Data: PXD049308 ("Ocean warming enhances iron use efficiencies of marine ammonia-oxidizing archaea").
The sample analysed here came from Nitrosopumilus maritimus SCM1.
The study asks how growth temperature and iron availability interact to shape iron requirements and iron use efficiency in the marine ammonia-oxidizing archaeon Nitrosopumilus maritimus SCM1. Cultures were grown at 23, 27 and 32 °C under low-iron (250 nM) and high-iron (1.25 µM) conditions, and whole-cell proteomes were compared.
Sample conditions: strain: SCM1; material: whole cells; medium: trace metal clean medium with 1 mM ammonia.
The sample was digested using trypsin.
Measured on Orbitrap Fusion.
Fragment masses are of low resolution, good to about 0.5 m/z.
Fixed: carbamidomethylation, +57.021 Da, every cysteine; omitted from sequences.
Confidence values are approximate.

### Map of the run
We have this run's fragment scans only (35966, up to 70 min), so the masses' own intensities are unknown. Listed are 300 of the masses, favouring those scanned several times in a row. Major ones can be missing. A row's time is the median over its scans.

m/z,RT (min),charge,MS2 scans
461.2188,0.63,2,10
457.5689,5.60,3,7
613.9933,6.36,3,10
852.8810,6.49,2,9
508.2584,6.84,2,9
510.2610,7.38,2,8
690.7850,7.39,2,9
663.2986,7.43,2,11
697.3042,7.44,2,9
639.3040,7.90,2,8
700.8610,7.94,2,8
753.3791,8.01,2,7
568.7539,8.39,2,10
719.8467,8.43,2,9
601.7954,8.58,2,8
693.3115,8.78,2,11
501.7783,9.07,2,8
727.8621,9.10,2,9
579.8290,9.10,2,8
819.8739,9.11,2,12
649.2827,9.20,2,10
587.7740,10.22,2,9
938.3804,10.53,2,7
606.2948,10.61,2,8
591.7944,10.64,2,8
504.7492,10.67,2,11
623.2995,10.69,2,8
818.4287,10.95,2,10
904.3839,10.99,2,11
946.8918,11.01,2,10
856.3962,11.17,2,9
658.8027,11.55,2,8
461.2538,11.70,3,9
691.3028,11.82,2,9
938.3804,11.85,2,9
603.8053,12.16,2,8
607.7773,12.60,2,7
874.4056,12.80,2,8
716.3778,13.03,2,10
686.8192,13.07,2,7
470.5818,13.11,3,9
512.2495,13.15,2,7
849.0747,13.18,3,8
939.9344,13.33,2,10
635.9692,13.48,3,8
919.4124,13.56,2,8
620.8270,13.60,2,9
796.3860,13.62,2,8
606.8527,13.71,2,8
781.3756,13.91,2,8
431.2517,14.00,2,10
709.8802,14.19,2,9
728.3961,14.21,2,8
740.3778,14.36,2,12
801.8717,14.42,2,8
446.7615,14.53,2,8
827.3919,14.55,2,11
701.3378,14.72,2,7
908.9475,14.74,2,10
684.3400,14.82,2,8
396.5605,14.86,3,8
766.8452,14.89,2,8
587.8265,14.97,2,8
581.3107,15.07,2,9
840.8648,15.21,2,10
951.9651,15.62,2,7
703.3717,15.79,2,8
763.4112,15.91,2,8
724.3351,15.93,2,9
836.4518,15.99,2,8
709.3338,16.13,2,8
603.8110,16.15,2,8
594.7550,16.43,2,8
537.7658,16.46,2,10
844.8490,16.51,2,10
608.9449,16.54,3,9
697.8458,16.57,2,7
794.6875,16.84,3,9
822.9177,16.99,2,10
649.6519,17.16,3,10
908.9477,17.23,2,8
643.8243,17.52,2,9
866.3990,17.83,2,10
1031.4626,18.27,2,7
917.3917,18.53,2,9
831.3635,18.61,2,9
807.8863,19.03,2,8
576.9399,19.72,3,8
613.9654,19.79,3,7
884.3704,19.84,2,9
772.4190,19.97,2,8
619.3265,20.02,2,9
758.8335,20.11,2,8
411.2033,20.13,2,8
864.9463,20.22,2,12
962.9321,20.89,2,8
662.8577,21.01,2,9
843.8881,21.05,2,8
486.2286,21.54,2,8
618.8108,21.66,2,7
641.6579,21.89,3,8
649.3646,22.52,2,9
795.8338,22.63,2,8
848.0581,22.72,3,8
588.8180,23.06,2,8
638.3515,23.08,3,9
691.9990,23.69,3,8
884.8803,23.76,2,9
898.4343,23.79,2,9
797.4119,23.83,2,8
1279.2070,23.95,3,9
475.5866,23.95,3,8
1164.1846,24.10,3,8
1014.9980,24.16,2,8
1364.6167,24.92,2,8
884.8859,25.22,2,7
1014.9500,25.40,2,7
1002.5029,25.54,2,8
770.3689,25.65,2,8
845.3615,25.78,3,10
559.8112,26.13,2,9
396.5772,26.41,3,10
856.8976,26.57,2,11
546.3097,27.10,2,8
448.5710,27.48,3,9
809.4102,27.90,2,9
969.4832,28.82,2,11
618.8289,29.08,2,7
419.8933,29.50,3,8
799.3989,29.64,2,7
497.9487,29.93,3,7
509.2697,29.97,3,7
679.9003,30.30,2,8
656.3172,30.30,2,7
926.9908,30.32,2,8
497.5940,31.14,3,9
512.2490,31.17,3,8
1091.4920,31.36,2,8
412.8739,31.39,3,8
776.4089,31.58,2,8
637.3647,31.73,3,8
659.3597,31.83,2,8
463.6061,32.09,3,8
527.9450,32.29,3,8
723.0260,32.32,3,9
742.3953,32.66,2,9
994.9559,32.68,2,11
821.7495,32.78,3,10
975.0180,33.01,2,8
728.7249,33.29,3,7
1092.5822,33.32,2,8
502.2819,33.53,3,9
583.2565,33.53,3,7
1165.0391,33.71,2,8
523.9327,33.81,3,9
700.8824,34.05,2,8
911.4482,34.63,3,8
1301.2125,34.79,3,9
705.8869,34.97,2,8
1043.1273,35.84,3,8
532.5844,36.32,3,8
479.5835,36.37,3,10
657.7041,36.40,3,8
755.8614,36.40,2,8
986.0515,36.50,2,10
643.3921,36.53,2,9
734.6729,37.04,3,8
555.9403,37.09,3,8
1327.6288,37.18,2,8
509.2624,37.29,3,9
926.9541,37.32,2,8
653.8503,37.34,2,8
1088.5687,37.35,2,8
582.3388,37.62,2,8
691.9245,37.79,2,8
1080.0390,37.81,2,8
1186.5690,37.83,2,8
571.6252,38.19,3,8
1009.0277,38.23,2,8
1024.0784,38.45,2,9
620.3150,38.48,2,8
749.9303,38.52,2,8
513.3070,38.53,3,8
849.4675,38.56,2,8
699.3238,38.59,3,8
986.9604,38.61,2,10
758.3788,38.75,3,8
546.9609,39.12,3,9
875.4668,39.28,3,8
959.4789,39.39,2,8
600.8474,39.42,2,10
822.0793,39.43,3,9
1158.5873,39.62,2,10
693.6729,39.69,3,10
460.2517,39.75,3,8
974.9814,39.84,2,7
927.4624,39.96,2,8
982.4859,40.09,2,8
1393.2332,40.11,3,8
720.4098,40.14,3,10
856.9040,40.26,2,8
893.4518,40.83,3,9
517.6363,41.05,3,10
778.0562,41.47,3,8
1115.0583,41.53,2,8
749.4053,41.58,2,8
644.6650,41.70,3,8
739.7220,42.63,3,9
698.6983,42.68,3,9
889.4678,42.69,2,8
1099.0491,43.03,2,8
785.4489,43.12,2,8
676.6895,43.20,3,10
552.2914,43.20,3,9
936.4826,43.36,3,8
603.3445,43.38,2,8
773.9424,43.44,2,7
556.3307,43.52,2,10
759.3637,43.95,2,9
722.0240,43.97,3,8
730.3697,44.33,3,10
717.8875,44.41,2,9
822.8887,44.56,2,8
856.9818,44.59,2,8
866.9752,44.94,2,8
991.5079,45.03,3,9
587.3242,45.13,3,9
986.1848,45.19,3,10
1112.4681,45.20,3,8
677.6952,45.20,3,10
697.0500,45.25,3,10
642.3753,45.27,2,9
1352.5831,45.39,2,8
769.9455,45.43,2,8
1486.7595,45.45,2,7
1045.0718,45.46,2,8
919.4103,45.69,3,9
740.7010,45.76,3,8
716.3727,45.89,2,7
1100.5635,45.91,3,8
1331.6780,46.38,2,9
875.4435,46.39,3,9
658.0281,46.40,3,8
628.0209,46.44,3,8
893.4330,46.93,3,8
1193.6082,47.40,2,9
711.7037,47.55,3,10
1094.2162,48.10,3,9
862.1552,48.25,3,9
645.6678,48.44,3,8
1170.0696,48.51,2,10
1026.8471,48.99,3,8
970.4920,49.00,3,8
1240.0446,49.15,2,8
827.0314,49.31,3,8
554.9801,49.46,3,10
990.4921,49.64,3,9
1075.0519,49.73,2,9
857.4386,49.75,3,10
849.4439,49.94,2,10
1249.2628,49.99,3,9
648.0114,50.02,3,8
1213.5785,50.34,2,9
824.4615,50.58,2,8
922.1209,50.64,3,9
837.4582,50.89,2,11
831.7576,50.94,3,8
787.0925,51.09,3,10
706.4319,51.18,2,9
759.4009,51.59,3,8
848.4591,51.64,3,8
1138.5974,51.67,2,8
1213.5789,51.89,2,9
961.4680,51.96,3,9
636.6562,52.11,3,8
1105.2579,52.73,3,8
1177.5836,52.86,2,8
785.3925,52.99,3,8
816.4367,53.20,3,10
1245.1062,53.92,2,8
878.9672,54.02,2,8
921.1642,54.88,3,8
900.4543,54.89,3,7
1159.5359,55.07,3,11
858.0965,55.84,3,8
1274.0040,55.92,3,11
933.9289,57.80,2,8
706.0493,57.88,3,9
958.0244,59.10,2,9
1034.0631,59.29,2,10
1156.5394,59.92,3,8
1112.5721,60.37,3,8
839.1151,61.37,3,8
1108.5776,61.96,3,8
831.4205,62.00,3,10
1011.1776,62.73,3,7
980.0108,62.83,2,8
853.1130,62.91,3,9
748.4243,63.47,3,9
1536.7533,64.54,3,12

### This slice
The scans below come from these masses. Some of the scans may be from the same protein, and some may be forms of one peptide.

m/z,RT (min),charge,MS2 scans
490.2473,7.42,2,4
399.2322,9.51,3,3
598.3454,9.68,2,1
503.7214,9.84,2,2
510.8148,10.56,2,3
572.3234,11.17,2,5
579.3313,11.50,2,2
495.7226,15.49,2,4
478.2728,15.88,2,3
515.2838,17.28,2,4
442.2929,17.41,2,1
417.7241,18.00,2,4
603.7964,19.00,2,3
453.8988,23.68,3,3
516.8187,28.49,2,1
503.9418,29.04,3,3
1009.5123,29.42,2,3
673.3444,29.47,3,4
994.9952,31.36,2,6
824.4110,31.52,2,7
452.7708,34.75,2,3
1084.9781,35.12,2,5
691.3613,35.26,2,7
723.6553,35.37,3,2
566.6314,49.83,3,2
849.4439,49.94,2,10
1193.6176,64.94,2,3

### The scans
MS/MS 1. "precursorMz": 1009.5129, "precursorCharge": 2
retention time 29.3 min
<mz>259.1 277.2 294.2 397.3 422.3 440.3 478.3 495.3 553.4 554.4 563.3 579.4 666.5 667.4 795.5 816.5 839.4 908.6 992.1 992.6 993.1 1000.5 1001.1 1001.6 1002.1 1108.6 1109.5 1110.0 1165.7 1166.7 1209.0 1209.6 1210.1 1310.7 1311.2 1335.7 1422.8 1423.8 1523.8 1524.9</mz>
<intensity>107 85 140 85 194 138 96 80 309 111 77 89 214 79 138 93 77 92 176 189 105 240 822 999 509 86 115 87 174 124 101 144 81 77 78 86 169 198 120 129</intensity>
Proposed sequence: QAASHTGSLGGSNAIIMGAFK
Estimated confidence: 0.90
Source protein: 3-hydroxypropionate--CoA ligase [ADP-forming] (Nmar_1309, A9A2G6)
What each peak is: y2-17 at 277.2; y2 at 294.2; y4 at 422.3; b5-17 at 478.3; b5 at 495.3; y5 at 553.4; y5+i at 554.4; b6-17 at 579.4; y6 at 666.5; y6+i at 667.4; p-18^2 at 1000.5; y11 at 1108.6; y12 at 1165.7; y12+i at 1166.7; b15-17 at 1335.7; y15 at 1422.8; y16 at 1523.8; y16+i at 1524.9

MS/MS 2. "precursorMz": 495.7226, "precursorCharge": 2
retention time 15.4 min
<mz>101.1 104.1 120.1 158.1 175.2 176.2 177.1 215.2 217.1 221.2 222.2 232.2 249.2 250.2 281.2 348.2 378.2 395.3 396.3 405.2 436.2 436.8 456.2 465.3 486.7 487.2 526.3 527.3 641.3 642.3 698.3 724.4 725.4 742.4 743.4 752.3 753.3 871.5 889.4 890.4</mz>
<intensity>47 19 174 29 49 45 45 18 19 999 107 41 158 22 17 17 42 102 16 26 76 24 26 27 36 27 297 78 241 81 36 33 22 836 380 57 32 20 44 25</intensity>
Proposed sequence: TFTDMYGR
Estimated confidence: 0.99
Source protein: 3-hydroxypropionate--CoA ligase [ADP-forming] (Nmar_1309, A9A2G6)
What each peak is: immonium M at 104.1; immonium F at 120.1; y1-17 at 158.1; y1 at 175.2; y2-17 at 215.2; a2 at 221.2; y2 at 232.2; b2 at 249.2; y3-17 at 378.2; y3 at 395.3; y3+i at 396.3; y7-18^2 at 436.2; b4 at 465.3; p-18^2 at 486.7; y4 at 526.3; y4+i at 527.3; y5 at 641.3; y5+i at 642.3; y6-18 at 724.4; y6 at 742.4; y6+i at 743.4; y7-18 at 871.5; y7 at 889.4; y7+i at 890.4

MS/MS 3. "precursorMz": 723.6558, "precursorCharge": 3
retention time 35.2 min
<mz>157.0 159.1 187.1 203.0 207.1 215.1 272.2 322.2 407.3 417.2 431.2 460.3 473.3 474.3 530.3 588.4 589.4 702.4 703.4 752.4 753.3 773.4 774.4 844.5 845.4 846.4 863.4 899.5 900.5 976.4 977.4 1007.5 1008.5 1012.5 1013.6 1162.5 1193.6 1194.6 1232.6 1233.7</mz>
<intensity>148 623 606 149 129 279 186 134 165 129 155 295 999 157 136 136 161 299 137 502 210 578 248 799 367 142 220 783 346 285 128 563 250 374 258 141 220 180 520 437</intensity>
Proposed sequence: SDVDEADMIWYAANDPQTK
Estimated confidence: 0.99
Source protein: 3-hydroxypropionate--CoA ligase [ADP-forming] (Nmar_1309, A9A2G6)
What each peak is: immonium W at 159.1; b2 at 203.0; b4 at 417.2; y4 at 473.3; y4+i at 474.3; y5 at 588.4; y6 at 702.4; y6+i at 703.4; y7 at 773.4; y7+i at 774.4; y8 at 844.5; y8+i at 845.4; b8 at 863.4; b9 at 976.4; b9+i at 977.4; y9 at 1007.5; y9+i at 1008.5; b10 at 1162.5; y10 at 1193.6; y10+i at 1194.6

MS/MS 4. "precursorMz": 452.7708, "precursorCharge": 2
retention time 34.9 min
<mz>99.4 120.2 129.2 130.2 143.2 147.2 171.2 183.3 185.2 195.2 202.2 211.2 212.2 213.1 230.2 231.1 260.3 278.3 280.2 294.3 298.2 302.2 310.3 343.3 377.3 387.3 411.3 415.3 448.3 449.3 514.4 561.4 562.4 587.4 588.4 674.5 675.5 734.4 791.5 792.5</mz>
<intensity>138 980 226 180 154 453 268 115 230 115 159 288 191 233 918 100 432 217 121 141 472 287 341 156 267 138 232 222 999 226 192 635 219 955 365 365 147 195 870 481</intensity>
Proposed sequence: IGFPLVMK
Estimated confidence: 0.99
Source protein: 3-hydroxypropionate--CoA ligase [ADP-forming] (Nmar_1309, A9A2G6)
What each peak is: immonium F at 120.2; y1-18 at 129.2; a2 at 143.2; y1 at 147.2; b2 at 171.2; y2-18 at 260.3; y2 at 278.3; y5^2 at 294.3; y3 at 377.3; b4 at 415.3; y5 at 587.4; y5+i at 588.4; y6 at 734.4; y7 at 791.5; y7+i at 792.5

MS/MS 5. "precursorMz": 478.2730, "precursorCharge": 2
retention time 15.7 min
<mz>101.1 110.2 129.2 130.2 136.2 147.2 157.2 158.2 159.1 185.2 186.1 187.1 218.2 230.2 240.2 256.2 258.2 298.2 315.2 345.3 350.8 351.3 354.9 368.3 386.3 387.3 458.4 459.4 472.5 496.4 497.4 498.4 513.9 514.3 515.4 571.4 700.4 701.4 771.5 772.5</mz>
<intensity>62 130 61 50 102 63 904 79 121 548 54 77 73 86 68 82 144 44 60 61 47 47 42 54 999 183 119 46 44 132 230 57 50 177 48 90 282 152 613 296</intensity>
Proposed sequence: ALAWQPAAK
Estimated confidence: 0.99
Source protein: 3-hydroxypropionate--CoA ligase [ADP-forming] (Nmar_1309, A9A2G6)
What each peak is: y1-18 at 129.2; y1 at 147.2; a2 at 157.2; immonium W at 159.1; b2 at 185.2; y2 at 218.2; b3 at 256.2; y6^2 at 350.8; y4-18 at 368.3; y4 at 386.3; y4+i at 387.3; y5-18 at 496.4; y5-17 at 497.4; y5-17+i at 498.4; y5 at 514.3; y5+i at 515.4; y6 at 700.4; y6+i at 701.4; y7 at 771.5; y7+i at 772.5

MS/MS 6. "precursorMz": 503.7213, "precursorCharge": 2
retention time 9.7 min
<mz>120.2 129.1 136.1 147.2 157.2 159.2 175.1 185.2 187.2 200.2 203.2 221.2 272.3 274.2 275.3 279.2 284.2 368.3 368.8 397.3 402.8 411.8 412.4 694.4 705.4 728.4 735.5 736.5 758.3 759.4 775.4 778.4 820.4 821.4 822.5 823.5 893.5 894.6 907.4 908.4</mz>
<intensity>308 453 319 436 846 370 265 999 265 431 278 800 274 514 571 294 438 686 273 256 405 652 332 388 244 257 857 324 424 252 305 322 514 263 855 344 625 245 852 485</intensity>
Proposed sequence: TFTDM[Oxidation]YGR
Estimated confidence: 0.90
Source protein: 3-hydroxypropionate--CoA ligase [ADP-forming] (Nmar_1309, A9A2G6)
What each peak is: immonium F at 120.2; immonium Y at 136.1; y1-18 at 157.2; y1 at 175.1; a2 at 221.2; y6 at 758.3; y6+i at 759.4; b6 at 775.4

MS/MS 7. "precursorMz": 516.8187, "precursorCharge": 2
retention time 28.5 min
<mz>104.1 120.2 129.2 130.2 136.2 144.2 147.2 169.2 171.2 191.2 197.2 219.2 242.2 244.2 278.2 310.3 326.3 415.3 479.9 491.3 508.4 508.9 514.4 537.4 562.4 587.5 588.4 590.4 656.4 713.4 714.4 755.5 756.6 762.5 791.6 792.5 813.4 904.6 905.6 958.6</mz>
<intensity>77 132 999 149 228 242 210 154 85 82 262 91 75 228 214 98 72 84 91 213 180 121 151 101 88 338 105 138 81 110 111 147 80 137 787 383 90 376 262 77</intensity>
Relative to scan 4, this peptide measures about 128.10 Da heavier. The peaks in common include scan 4's y1, y2, y5 and y7.
Proposed sequence: KIGFPLVMK
Estimated confidence: 0.99
Source protein: 3-hydroxypropionate--CoA ligase [ADP-forming] (Nmar_1309, A9A2G6)
What each peak is: immonium M at 104.1; immonium F at 120.2; y1-18 at 129.2; y1 at 147.2; b2 at 242.2; y2 at 278.2; y5 at 587.5; y5+i at 588.4; b6 at 656.4; b7 at 755.5; b7+i at 756.6; y7 at 791.6; y7+i at 792.5; y8 at 904.6; y8+i at 905.6

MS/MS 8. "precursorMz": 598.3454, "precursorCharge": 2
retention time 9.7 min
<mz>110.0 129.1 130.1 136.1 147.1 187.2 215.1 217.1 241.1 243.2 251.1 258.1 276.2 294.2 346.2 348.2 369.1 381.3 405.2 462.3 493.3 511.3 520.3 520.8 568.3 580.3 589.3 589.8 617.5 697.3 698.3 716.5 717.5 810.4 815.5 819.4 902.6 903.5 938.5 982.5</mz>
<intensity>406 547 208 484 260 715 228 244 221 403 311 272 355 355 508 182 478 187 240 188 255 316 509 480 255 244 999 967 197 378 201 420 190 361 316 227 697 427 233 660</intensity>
Proposed sequence: GVHSVVIVSGGGK
Estimated confidence: 0.99
Source protein: 3-hydroxypropionate--CoA ligase [ADP-forming] (Nmar_1309, A9A2G6)
What each peak is: immonium H at 110.0; a2 at 129.1; y1 at 147.1; y3-18 at 243.2; b3-18 at 276.2; b3 at 294.2; b4 at 381.3; y5 at 405.2; b5-18 at 462.3; y11^2 at 520.3; p-18^2 at 589.3; y7 at 617.5; y8 at 716.5; y8+i at 717.5; y9 at 815.5; y10 at 902.6; y10+i at 903.5

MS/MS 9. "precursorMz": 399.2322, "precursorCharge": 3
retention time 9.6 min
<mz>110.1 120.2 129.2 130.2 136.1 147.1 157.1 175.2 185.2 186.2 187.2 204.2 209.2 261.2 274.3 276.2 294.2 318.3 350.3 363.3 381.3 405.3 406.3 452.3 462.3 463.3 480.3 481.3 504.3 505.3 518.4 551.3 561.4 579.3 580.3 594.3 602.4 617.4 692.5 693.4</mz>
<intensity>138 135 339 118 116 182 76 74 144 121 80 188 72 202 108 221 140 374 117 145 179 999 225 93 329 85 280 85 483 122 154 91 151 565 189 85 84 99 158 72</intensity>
The same neutral mass as scan 8, at another charge and at about the same time. Recurring here: scan 8's b3, b4, y1, y5 and y7.
Proposed sequence: GVHSVVIVSGGGK
Estimated confidence: 0.99
Source protein: 3-hydroxypropionate--CoA ligase [ADP-forming] (Nmar_1309, A9A2G6)
What each peak is: immonium H at 110.1; a2 or y1-18 at 129.2; y1 at 147.1; b2 at 157.1; y2 at 204.2; y3 at 261.2; b3-18 at 276.2; b3 at 294.2; y4 at 318.3; b4-18 at 363.3; b4 at 381.3; y5 at 405.3; y5+i at 406.3; b5-18 at 462.3; b5-18+i at 463.3; b5 at 480.3; b5+i at 481.3; y6 at 504.3; y6+i at 505.3; b6 at 579.3; b6+i at 580.3; y7 at 617.4; b7 at 692.5; b7+i at 693.4

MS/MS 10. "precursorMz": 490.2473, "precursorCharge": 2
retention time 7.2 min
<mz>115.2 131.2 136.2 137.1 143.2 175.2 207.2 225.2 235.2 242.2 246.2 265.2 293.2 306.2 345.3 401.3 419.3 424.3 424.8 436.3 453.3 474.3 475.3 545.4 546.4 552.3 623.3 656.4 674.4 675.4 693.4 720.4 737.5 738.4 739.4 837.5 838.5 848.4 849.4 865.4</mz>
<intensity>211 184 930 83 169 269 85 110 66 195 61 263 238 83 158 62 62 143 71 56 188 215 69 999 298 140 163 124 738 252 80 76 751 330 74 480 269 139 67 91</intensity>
Proposed sequence: AAYEAEVAR
Estimated confidence: 0.99
Source protein: 3-hydroxypropionate--CoA ligase [ADP-forming] (Nmar_1309, A9A2G6)
What each peak is: a2 at 115.2; immonium Y at 136.2; b2 at 143.2; y1 at 175.2; y2 at 246.2; b3 at 306.2; y3 at 345.3; y7^2 at 419.3; y4 at 474.3; y4+i at 475.3; y5 at 545.4; y5+i at 546.4; y6-18 at 656.4; y6 at 674.4; y6+i at 675.4; y7 at 837.5; y7+i at 838.5

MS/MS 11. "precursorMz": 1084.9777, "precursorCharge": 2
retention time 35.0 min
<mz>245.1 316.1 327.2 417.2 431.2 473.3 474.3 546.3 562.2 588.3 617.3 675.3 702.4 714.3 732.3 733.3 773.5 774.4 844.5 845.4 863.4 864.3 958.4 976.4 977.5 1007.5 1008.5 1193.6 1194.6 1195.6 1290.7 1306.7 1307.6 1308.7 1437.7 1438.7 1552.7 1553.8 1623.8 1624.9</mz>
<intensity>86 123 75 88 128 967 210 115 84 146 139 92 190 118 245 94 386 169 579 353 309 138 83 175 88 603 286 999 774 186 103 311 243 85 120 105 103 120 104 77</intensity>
The same neutral mass as scan 3, in a different charge state and at about the same time. Recurring here: scan 3's b9, y4, y5, y6, y7, y8, y9 and y10.
Proposed sequence: SDVDEADMIWYAANDPQTK
Estimated confidence: 0.99
Source protein: 3-hydroxypropionate--CoA ligase [ADP-forming] (Nmar_1309, A9A2G6)
What each peak is: b4 at 417.2; y4 at 473.3; y4+i at 474.3; b5 at 546.3; y5 at 588.3; b6 at 617.3; y6 at 702.4; b7-18 at 714.3; b7 at 732.3; b7+i at 733.3; y7 at 773.5; y7+i at 774.4; y8 at 844.5; y8+i at 845.4; b8 at 863.4; b8+i at 864.3; b9-18 at 958.4; b9 at 976.4; b9+i at 977.5; y9 at 1007.5; y9+i at 1008.5; y10 at 1193.6; y10+i at 1194.6; y11 at 1306.7; y11+i at 1307.6; y12 at 1437.7; y12+i at 1438.7; y13 at 1552.7; y14 at 1623.8; y14+i at 1624.9

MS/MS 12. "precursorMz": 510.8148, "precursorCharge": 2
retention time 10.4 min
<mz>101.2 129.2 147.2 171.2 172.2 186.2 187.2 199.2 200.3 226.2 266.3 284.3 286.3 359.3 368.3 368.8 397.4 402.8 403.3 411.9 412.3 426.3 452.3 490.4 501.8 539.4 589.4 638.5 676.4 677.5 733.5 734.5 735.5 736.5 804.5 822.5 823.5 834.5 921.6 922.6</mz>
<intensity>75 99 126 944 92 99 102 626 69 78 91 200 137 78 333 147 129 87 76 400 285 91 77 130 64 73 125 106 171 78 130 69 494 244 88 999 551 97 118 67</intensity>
Proposed sequence: VVSPQILHK
Estimated confidence: 0.99
Source protein: 3-hydroxypropionate--CoA ligase [ADP-forming] (Nmar_1309, A9A2G6)
What each peak is: y1-18 at 129.2; y1 at 147.2; a2 at 171.2; b2 at 199.2; y2-18 at 266.3; y2 at 284.3; b3 at 286.3; y6^2 at 368.3; y3 at 397.4; y7-18^2 at 402.8; y7^2 at 411.9; y8-18^2 at 452.3; p-18^2 at 501.8; y5 at 638.5; y6 at 735.5; y6+i at 736.5; y7-18 at 804.5; y7 at 822.5; y7+i at 823.5; y8 at 921.6; y8+i at 922.6

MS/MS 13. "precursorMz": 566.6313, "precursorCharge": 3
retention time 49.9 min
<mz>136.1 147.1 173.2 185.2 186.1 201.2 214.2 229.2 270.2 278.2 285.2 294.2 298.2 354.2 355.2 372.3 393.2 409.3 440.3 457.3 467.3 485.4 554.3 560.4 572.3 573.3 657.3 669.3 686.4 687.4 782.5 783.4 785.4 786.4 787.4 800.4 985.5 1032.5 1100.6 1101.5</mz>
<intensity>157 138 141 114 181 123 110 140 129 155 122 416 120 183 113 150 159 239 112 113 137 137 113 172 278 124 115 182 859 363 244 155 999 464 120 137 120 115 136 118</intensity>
Proposed sequence: IGNSILDSLVNYDFK
Estimated confidence: 0.99
Source protein: 3-hydroxypropionate--CoA ligase [ADP-forming] (Nmar_1309, A9A2G6)
What each peak is: immonium Y at 136.1; y1 at 147.1; b3 at 285.2; y2 at 294.2; b4-18 at 354.2; b4 at 372.3; y6^2 at 393.2; y3 at 409.3; b9^2 or a5 at 457.3; b5-18 at 467.3; b5 at 485.4; y4-18 at 554.3; y4 at 572.3; y4+i at 573.3; y5-17 at 669.3; y5 at 686.4; y5+i at 687.4; b8-18 at 782.5; b8-18+i at 783.4; y6 at 785.4; y6+i at 786.4; b8 at 800.4; y8 at 985.5; y9 at 1100.6; y9+i at 1101.5

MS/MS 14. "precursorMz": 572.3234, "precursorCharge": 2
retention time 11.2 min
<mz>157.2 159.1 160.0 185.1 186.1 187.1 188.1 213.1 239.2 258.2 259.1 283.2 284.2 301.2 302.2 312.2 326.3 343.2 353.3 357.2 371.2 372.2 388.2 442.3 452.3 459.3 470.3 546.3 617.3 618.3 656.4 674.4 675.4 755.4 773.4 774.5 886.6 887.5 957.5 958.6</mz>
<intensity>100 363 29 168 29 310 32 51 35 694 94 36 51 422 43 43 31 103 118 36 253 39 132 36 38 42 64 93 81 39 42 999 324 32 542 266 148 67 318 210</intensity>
Proposed sequence: SVALVGASASPGK
Estimated confidence: 0.99
Source protein: 3-hydroxypropionate--CoA ligase [ADP-forming] (Nmar_1309, A9A2G6)
What each peak is: a2 at 159.1; b2 at 187.1; b3 at 258.2; y3-18 at 283.2; y3-17 at 284.2; y3 at 301.2; a4 at 343.2; b4-18 at 353.3; b4 at 371.2; b4+i at 372.2; y4 at 388.2; b5-18 at 452.3; y5 at 459.3; b5 at 470.3; y6 at 546.3; y7 at 617.3; y7+i at 618.3; y8-18 at 656.4; y8 at 674.4; y8+i at 675.4; y9-18 at 755.4; y9 at 773.4; y9+i at 774.5; y10 at 886.6; y10+i at 887.5; y11 at 957.5; y11+i at 958.6

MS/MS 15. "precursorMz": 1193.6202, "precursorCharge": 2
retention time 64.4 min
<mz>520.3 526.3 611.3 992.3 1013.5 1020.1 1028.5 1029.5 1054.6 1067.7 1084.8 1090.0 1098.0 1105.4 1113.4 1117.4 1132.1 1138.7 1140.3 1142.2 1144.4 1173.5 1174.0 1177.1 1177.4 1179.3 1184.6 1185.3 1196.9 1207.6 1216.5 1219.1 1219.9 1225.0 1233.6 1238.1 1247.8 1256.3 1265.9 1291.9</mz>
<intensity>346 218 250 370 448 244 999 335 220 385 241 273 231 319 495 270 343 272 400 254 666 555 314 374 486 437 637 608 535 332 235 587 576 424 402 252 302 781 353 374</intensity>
Proposed sequence: VDLVVVSVDLSMTPPVLEDCAK
Estimated confidence: 0.60
Could also be: anything else, 0.40
Source protein: 3-hydroxypropionate--CoA ligase [ADP-forming] (Nmar_1309, A9A2G6), if the peptide is right
What each peak is: b5 at 526.3; y9 at 1028.5; y9+i at 1029.5; y21^2 at 1144.4; p-18^2 at 1184.6

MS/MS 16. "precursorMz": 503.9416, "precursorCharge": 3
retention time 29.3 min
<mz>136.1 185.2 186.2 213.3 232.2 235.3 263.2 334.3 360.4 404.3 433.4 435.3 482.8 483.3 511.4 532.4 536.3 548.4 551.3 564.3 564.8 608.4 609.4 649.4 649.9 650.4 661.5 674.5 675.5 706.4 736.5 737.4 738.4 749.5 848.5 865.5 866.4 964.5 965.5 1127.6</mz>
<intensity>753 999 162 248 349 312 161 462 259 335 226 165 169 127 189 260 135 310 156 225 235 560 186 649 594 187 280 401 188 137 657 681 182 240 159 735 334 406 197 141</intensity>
Proposed sequence: VIGLYVEGFGDGRK
Estimated confidence: 0.99
Source protein: 3-hydroxypropionate--CoA ligase [ADP-forming] (Nmar_1309, A9A2G6)
What each peak is: immonium Y at 136.1; a2 at 185.2; b2 at 213.3; y3 at 360.4; y8^2 or y12^3 at 433.4; y9^2 at 482.8; y5 at 532.4; y10^2 at 564.3; y12^2 at 649.4; y6-18 at 661.5; y7 at 736.5; y8-17 at 848.5; y8 at 865.5; y8+i at 866.4; y9 at 964.5; y9+i at 965.5; y10 at 1127.6

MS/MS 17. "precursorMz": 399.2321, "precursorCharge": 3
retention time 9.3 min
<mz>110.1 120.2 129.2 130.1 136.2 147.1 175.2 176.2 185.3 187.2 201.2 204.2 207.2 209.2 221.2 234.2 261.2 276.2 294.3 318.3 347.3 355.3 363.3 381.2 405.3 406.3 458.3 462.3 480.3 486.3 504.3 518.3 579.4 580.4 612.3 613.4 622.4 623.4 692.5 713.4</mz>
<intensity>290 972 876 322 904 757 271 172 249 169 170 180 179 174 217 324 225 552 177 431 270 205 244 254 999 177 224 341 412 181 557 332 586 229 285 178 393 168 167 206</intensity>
Same precursor as scan 9 and at about the same time. The peaks in common include that scan's b6, b7, y1, y2, y3, y4, y5 and y6.
Proposed sequence: GVHSVVIVSGGGK
Estimated confidence: 0.99
Source protein: 3-hydroxypropionate--CoA ligase [ADP-forming] (Nmar_1309, A9A2G6)
What each peak is: immonium H at 110.1; a2 or y1-18 at 129.2; y1 at 147.1; y2-17 at 187.2; y2 at 204.2; y3 at 261.2; b3-18 at 276.2; b3 at 294.3; y4 at 318.3; b4-18 at 363.3; b4 at 381.2; y5 at 405.3; y5+i at 406.3; b5-18 at 462.3; b5 at 480.3; y6-18 at 486.3; y6 at 504.3; b6 at 579.4; b6+i at 580.4; b7 at 692.5

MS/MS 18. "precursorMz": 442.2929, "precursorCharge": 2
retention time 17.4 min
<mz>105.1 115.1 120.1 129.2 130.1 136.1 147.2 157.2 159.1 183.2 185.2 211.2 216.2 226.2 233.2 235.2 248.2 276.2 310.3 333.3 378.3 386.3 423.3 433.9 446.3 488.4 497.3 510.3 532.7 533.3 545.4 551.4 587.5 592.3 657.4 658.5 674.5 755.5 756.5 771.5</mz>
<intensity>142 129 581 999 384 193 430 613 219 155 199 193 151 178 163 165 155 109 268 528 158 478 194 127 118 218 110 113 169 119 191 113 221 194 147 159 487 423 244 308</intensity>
Proposed sequence: KPIVIWK
Estimated confidence: 0.99
Source protein: 3-hydroxypropionate--CoA ligase [ADP-forming] (Nmar_1309, A9A2G6)
What each peak is: y1-18 at 129.2; y1 at 147.2; immonium W at 159.1; b2 at 226.2; y2 at 333.3; y6^2 at 378.3; y3 at 446.3; y4 at 545.4; b5 at 551.4; y5 at 658.5; y6 at 755.5; y6+i at 756.5

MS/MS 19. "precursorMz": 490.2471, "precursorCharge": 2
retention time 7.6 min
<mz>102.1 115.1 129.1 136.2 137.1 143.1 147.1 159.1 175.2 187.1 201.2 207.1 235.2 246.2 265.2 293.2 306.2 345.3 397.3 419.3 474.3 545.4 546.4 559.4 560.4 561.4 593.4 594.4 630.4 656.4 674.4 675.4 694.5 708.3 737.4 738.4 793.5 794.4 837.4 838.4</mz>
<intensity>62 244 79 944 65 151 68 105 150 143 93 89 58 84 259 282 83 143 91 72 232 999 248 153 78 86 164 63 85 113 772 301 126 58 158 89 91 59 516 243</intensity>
Same precursor as scan 10 and at about the same time. The peaks in common include scan 10's y1, y2, y3, y4, y5, y6, y7 and y7^2.
Proposed sequence: AAYEAEVAR
Estimated confidence: 0.99
Source protein: 3-hydroxypropionate--CoA ligase [ADP-forming] (Nmar_1309, A9A2G6)
What each peak is: a2 at 115.1; immonium Y at 136.2; b2 at 143.1; y1 at 175.2; y2 at 246.2; b3 at 306.2; y3 at 345.3; y7^2 at 419.3; y4 at 474.3; y5 at 545.4; y5+i at 546.4; y6-18 at 656.4; y6 at 674.4; y6+i at 675.4; y7 at 837.4; y7+i at 838.4

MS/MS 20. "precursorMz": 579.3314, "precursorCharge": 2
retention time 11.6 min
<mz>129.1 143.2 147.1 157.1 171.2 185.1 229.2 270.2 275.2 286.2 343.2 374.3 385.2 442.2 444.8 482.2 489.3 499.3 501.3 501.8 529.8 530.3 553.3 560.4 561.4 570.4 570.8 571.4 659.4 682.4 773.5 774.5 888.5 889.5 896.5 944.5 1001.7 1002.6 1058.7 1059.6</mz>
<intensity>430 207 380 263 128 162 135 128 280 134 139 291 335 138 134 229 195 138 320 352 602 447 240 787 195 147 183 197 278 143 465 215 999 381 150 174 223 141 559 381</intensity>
Proposed sequence: VGLDNVADVKK
Estimated confidence: 0.99
Source protein: 3-hydroxypropionate--CoA ligase [ADP-forming] (Nmar_1309, A9A2G6)
What each peak is: a2 at 129.1; y1 at 147.1; b2 at 157.1; b3 at 270.2; y2 at 275.2; y3 at 374.3; b4 at 385.2; y8^2 at 444.8; b5-17 at 482.2; y4 at 489.3; b5 at 499.3; y9^2 at 501.8; y10^2 at 529.8; y5 at 560.4; y5+i at 561.4; y6 at 659.4; y7 at 773.5; y7+i at 774.5; y8 at 888.5; y8+i at 889.5; y9 at 1001.7; y9+i at 1002.6; y10 at 1058.7; y10+i at 1059.6

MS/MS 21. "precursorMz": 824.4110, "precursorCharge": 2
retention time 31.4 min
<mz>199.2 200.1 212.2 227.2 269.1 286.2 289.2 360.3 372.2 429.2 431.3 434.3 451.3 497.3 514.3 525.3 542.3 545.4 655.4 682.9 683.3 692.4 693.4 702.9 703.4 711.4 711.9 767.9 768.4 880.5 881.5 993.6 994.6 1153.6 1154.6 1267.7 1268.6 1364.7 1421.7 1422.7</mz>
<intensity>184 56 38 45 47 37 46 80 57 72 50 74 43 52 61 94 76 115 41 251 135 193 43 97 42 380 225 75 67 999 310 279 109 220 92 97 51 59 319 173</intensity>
Proposed sequence: IIGPNCIGMFNAANR
Estimated confidence: 0.99
Source protein: 3-hydroxypropionate--CoA ligase [ADP-forming] (Nmar_1309, A9A2G6)
What each peak is: a2 at 199.2; b2 at 227.2; y2 at 289.2; y3 at 360.3; y4 at 431.3; y9^2 at 497.3; y5 at 545.4; b6 at 655.4; y12^2 at 682.9; y6 at 692.4; y6+i at 693.4; y13^2 at 711.4; y14^2 at 767.9; b7 at 768.4; y8 at 880.5; y8+i at 881.5; y9 at 993.6; y9+i at 994.6; y10 at 1153.6; y10+i at 1154.6; y11 at 1267.7; y11+i at 1268.6; y12 at 1364.7; y13 at 1421.7; y13+i at 1422.7

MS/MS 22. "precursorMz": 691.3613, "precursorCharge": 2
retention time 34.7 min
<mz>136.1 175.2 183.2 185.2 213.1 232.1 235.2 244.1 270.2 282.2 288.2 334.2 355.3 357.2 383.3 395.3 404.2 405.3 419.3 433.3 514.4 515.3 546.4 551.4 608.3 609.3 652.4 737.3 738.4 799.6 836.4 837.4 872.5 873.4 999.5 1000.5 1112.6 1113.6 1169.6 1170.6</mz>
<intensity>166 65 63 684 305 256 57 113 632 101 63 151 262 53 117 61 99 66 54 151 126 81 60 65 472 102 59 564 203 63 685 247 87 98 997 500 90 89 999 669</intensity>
Compared with scan 16, the neutral mass is about 128.09 Da lighter. The peaks in common include scan 16's b2. Shifted by that mass: that scan's y3 to 232.1 (y2 here), y5 to 404.2 (y4 here), y7 to 608.3 (y6 here), y8 to 737.3 (y7 here), y9 to 836.4 (y8 here).
Proposed sequence: VIGLYVEGFGDGR
Estimated confidence: 0.99
Source protein: 3-hydroxypropionate--CoA ligase [ADP-forming] (Nmar_1309, A9A2G6)
What each peak is: immonium Y at 136.1; y1 at 175.2; a2 at 185.2; b2 at 213.1; y2 at 232.1; b3 at 270.2; a4 at 355.3; b4 at 383.3; y4 at 404.2; b5 at 546.4; y5 at 551.4; y6 at 608.3; y6+i at 609.3; y7 at 737.3; y7+i at 738.4; y8 at 836.4; y8+i at 837.4; y9 at 999.5; y9+i at 1000.5; y10 at 1112.6; y11 at 1169.6; y11+i at 1170.6

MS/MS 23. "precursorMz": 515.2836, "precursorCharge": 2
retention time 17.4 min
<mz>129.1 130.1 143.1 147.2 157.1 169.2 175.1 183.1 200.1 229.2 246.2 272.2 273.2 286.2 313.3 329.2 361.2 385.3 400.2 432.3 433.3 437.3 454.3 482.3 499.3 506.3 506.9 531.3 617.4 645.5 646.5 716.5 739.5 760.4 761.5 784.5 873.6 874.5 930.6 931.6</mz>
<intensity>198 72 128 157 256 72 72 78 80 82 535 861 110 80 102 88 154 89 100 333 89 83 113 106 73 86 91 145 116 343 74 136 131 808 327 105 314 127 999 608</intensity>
Relative to scan 20, this peptide measures about 128.10 Da lighter. Shared peaks include scan 20's b2, b4, b5 and y1. Shifted by that mass: that scan's y3 to 246.2 (y2 here), y4 to 361.2 (y3 here), y5 to 432.3 (y4 here), y6 to 531.3 (y5 here), y7 to 645.5 (y6 here).
Proposed sequence: VGLDNVADVK
Estimated confidence: 0.99
Source protein: 3-hydroxypropionate--CoA ligase [ADP-forming] (Nmar_1309, A9A2G6)
What each peak is: a2 or y1-18 at 129.1; y1 at 147.2; b2 at 157.1; y2-17 at 229.2; y2 at 246.2; y3 at 361.2; b4 at 385.3; y4 at 432.3; y4+i at 433.3; y8^2 at 437.3; b5-17 at 482.3; b5 at 499.3; p-18^2 at 506.3; y5 at 531.3; y6 at 645.5; y6+i at 646.5; y7 at 760.4; y7+i at 761.5; b8 at 784.5; y8 at 873.6; y8+i at 874.5; y9 at 930.6; y9+i at 931.6

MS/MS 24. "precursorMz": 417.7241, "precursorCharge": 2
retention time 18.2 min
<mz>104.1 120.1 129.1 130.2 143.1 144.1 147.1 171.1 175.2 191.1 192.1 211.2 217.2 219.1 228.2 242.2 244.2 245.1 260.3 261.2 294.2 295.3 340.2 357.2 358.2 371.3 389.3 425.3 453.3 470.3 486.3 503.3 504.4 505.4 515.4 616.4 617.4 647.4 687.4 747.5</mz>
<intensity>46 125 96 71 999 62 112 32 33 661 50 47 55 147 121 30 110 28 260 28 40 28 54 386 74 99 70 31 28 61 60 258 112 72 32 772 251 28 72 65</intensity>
Proposed sequence: SMLNELK
Estimated confidence: 0.99
Source protein: 3-hydroxypropionate--CoA ligase [ADP-forming] (Nmar_1309, A9A2G6)
What each peak is: immonium M at 104.1; y1-18 at 129.1; y1 at 147.1; a2 at 191.1; b2 at 219.1; y2-18 at 242.2; y2 at 260.3; y3-18 at 371.3; y3 at 389.3; y4-17 at 486.3; y4 at 503.3; y4+i at 504.4; y5 at 616.4; y5+i at 617.4; y6 at 747.5

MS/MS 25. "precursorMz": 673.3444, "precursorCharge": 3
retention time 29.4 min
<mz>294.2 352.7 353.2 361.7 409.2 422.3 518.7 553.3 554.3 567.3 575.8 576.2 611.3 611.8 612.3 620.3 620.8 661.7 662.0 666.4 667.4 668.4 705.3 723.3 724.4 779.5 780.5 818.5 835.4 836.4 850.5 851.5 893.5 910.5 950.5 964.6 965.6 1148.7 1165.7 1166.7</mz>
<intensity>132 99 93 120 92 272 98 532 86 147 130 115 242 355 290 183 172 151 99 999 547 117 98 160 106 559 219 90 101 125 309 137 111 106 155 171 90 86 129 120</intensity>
The same neutral mass as scan 1, in a different charge state and at about the same time. Shared peaks include that scan's y2, y4, y5, y6 and y12.
Proposed sequence: QAASHTGSLGGSNAIIMGAFK
Estimated confidence: 0.90
Source protein: 3-hydroxypropionate--CoA ligase [ADP-forming] (Nmar_1309, A9A2G6)
What each peak is: y2 at 294.2; y4 at 422.3; y5 at 553.3; y5+i at 554.3; b14-18^2 at 611.3; b14^2 at 620.3; y6 at 666.4; y6+i at 667.4; b8-17 at 723.3; y7 at 779.5; y7+i at 780.5; b18-18^2 at 818.5; b9-18 at 835.4; b9-17 at 836.4; y8 at 850.5; y8+i at 851.5; b10 at 910.5; b11-17 at 950.5; y9 at 964.6; y9+i at 965.6; y12-17 at 1148.7; y12 at 1165.7; y12+i at 1166.7

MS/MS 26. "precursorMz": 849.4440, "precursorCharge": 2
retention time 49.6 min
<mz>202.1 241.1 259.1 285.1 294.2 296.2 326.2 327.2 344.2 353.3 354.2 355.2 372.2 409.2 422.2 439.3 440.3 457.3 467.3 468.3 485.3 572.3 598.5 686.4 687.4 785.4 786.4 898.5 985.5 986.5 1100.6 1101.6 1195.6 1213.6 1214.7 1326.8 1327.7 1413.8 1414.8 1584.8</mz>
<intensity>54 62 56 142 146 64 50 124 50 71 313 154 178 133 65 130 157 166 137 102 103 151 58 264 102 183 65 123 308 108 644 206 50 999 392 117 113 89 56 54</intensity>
Same neutral mass as scan 13, in a different charge state and at about the same time. Shared peaks include that scan's b5, y2, y3, y4, y5, y6, y8 and y9.
Proposed sequence: IGNSILDSLVNYDFK
Estimated confidence: 0.99
Source protein: 3-hydroxypropionate--CoA ligase [ADP-forming] (Nmar_1309, A9A2G6)
What each peak is: b3 at 285.1; y2 at 294.2; a4 at 344.2; b4-18 at 354.2; b4 at 372.2; y3 at 409.2; a5 at 457.3; b5-18 at 467.3; b5 at 485.3; y4 at 572.3; b6 at 598.5; y5 at 686.4; y5+i at 687.4; y6 at 785.4; y6+i at 786.4; y7 at 898.5; y8 at 985.5; y8+i at 986.5; y9 at 1100.6; y9+i at 1101.6; y10-18 at 1195.6; y10 at 1213.6; y10+i at 1214.7; y11 at 1326.8; y11+i at 1327.7; y12 at 1413.8; y12+i at 1414.8; y14 at 1584.8

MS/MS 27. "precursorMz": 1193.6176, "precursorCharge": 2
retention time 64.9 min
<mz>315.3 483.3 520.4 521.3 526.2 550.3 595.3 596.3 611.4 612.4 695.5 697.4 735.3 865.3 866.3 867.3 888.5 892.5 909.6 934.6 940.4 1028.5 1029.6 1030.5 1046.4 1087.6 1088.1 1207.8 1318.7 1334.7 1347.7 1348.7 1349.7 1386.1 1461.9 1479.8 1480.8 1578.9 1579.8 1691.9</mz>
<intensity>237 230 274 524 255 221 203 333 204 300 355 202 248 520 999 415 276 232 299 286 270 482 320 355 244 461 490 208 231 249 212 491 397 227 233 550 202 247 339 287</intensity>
Proposed sequence: VDLVVVSVDLSMTPPVLEDCAK
Estimated confidence: 0.60
Could also be: anything else, 0.40
Source protein: 3-hydroxypropionate--CoA ligase [ADP-forming] (Nmar_1309, A9A2G6), if the peptide is right
What each peak is: b5 at 526.2; y6 at 735.3; y9 at 1028.5; y9+i at 1029.6; y19^2 at 1030.5; y12 at 1347.7

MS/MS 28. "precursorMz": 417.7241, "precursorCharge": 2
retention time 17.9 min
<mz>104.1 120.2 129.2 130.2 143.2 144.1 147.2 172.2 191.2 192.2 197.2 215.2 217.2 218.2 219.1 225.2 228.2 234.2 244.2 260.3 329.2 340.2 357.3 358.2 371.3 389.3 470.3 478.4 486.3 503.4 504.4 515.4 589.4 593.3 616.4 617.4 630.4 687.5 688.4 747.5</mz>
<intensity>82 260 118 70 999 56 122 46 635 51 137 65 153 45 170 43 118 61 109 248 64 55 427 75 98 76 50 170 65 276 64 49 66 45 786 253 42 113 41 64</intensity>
Same precursor as scan 24 and at about the same time. Shared peaks include scan 24's b2, y1, y2, y3, y4, y5 and y6.
Proposed sequence: SMLNELK
Estimated confidence: 0.99
Source protein: 3-hydroxypropionate--CoA ligase [ADP-forming] (Nmar_1309, A9A2G6)
What each peak is: immonium M at 104.1; y1-18 at 129.2; y1 at 147.2; a2 at 191.2; b2 at 219.1; y2 at 260.3; y3-18 at 371.3; y3 at 389.3; y4-17 at 486.3; y4 at 503.4; y4+i at 504.4; y5 at 616.4; y5+i at 617.4; b6 at 688.4; y6 at 747.5

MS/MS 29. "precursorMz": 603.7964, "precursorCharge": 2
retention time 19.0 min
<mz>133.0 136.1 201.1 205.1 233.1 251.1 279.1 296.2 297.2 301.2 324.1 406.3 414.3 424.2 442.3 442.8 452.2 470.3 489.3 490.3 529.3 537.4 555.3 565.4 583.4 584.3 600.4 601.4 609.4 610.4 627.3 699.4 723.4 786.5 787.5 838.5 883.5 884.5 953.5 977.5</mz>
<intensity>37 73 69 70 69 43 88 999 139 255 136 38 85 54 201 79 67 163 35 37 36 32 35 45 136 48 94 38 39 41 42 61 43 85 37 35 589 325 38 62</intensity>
Proposed sequence: CYPSVADIPGK
Estimated confidence: 0.99
Source protein: 3-hydroxypropionate--CoA ligase [ADP-forming] (Nmar_1309, A9A2G6)
What each peak is: a1 at 133.0; immonium Y at 136.1; a2 at 296.2; y3 at 301.2; b2 at 324.1; y4 at 414.3; y9^2 at 442.3; b4-18 at 490.3; y5 at 529.3; y6-17 at 583.4; y6-17+i at 584.3; y6 at 600.4; y6+i at 601.4; y7 at 699.4; y8 at 786.5; y8+i at 787.5; y9 at 883.5; y9+i at 884.5

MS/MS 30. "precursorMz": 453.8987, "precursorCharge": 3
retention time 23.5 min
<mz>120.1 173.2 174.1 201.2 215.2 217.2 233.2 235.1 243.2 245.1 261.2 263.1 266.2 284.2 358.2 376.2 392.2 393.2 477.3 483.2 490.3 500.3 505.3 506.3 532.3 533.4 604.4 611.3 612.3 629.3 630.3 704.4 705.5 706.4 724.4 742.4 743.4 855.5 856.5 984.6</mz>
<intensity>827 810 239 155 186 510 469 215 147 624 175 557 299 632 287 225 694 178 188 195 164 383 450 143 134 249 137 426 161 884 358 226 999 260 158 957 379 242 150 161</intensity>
Proposed sequence: IFDEIIETDHK
Estimated confidence: 0.99
Source protein: 3-hydroxypropionate--CoA ligase [ADP-forming] (Nmar_1309, A9A2G6)
What each peak is: immonium F at 120.1; a2 at 233.2; b2-18 at 243.2; b2 at 261.2; y2-18 at 266.2; y2 at 284.2; b3-18 at 358.2; b3 at 376.2; a4 at 477.3; y4-17 at 483.2; y4 at 500.3; b4 at 505.3; b4+i at 506.3; y5 at 629.3; y5+i at 630.3; y6-18 at 724.4; y6 at 742.4; y6+i at 743.4; y7 at 855.5; y7+i at 856.5; y8 at 984.6

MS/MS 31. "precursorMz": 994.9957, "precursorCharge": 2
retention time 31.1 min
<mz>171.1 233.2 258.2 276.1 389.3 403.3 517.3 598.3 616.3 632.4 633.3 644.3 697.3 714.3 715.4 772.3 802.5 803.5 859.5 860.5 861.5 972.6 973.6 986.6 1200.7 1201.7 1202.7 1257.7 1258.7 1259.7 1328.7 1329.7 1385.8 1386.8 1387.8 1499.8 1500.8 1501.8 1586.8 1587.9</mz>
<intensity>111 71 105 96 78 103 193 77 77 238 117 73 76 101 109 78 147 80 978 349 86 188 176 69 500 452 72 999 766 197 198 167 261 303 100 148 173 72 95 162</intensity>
Proposed sequence: VAMTSNGAGPMIGGIDQLEK
Estimated confidence: 0.99
Source protein: 3-hydroxypropionate--CoA ligase [ADP-forming] (Nmar_1309, A9A2G6)
What each peak is: b2 at 171.1; y2-18 at 258.2; y2 at 276.1; y3 at 389.3; b4 at 403.3; y4 at 517.3; y5 at 632.4; b7-17 at 644.3; b8-18 at 714.3; b8-17 at 715.4; b9-17 at 772.3; y7 at 802.5; y7+i at 803.5; y8 at 859.5; y8+i at 860.5; y9 at 972.6; y11 at 1200.7; y11+i at 1201.7; y12 at 1257.7; y12+i at 1258.7; y13 at 1328.7; y13+i at 1329.7; y14 at 1385.8; y15 at 1499.8; y15+i at 1500.8; y16 at 1586.8

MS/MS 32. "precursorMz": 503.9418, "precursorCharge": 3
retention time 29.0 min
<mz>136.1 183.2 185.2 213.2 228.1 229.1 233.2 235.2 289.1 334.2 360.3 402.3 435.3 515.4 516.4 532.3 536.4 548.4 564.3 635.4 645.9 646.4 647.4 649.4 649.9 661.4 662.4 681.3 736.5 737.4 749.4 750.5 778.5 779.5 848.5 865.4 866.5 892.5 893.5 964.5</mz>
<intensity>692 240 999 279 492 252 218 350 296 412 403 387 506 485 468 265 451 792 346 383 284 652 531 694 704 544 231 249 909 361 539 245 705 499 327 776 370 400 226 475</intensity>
Same precursor as scan 16 and at about the same time. Recurring here: scan 16's b2, y3, y5, y7, y8, y9, y10^2 and y12^2.
Proposed sequence: VIGLYVEGFGDGRK
Estimated confidence: 0.99
Source protein: 3-hydroxypropionate--CoA ligase [ADP-forming] (Nmar_1309, A9A2G6)
What each peak is: immonium Y at 136.1; a2 at 185.2; b2 at 213.2; y3 at 360.3; y5 at 532.3; y10^2 at 564.3; y12^2 at 649.4; y7 at 736.5; y7+i at 737.4; y8 at 865.4; y8+i at 866.5; y9 at 964.5

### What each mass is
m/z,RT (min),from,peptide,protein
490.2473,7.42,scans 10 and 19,AAYEAEVAR,Nmar_1309
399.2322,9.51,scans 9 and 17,GVHSVVIVSGGGK,Nmar_1309
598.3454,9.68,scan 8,GVHSVVIVSGGGK,Nmar_1309
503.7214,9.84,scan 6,TFTDM[Oxidation]YGR,Nmar_1309
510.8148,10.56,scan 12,VVSPQILHK,Nmar_1309
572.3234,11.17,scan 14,SVALVGASASPGK,Nmar_1309
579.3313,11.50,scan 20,VGLDNVADVKK,Nmar_1309
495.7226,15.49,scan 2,TFTDMYGR,Nmar_1309
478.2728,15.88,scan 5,ALAWQPAAK,Nmar_1309
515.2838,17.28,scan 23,VGLDNVADVK,Nmar_1309
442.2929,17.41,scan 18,KPIVIWK,Nmar_1309
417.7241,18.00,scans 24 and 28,SMLNELK,Nmar_1309
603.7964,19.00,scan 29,CYPSVADIPGK,Nmar_1309
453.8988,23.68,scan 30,IFDEIIETDHK,Nmar_1309
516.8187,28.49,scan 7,KIGFPLVMK,Nmar_1309
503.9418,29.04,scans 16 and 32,VIGLYVEGFGDGRK,Nmar_1309
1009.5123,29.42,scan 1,QAASHTGSLGGSNAIIMGAFK,Nmar_1309
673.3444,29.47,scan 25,QAASHTGSLGGSNAIIMGAFK,Nmar_1309
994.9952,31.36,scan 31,VAMTSNGAGPMIGGIDQLEK,Nmar_1309
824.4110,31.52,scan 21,IIGPNCIGMFNAANR,Nmar_1309
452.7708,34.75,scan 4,IGFPLVMK,Nmar_1309
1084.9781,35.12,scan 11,SDVDEADMIWYAANDPQTK,Nmar_1309
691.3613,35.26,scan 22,VIGLYVEGFGDGR,Nmar_1309
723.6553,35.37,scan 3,SDVDEADMIWYAANDPQTK,Nmar_1309
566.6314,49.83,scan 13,IGNSILDSLVNYDFK,Nmar_1309
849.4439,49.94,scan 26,IGNSILDSLVNYDFK,Nmar_1309
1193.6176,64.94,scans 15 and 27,VDLVVVSVDLSMTPPVLEDCAK (uncertain),"Nmar_1309, if the peptide is right"

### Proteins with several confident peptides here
- Scans 1, 2, 3, 4, 5, 6, 7, 8, 9, 10, 11, 12, 13, 14, 16, 17, 18, 19, 20, 21, 22, 23, 24, 25, 26, 28, 29, 30, 31 and 32: 21 peptides of 3-hydroxypropionate--CoA ligase [ADP-forming] (Nmar_1309, A9A2G6). These scans cover residues 7-17, 53-70, 78-96, 163-169, 257-284, 302-312, 336-348, 355-363, 372-386, 437-469, 483-489, 499-519, 538-546 and 550-569 of its 705 residues. Scans 15 and 27 may belong here too.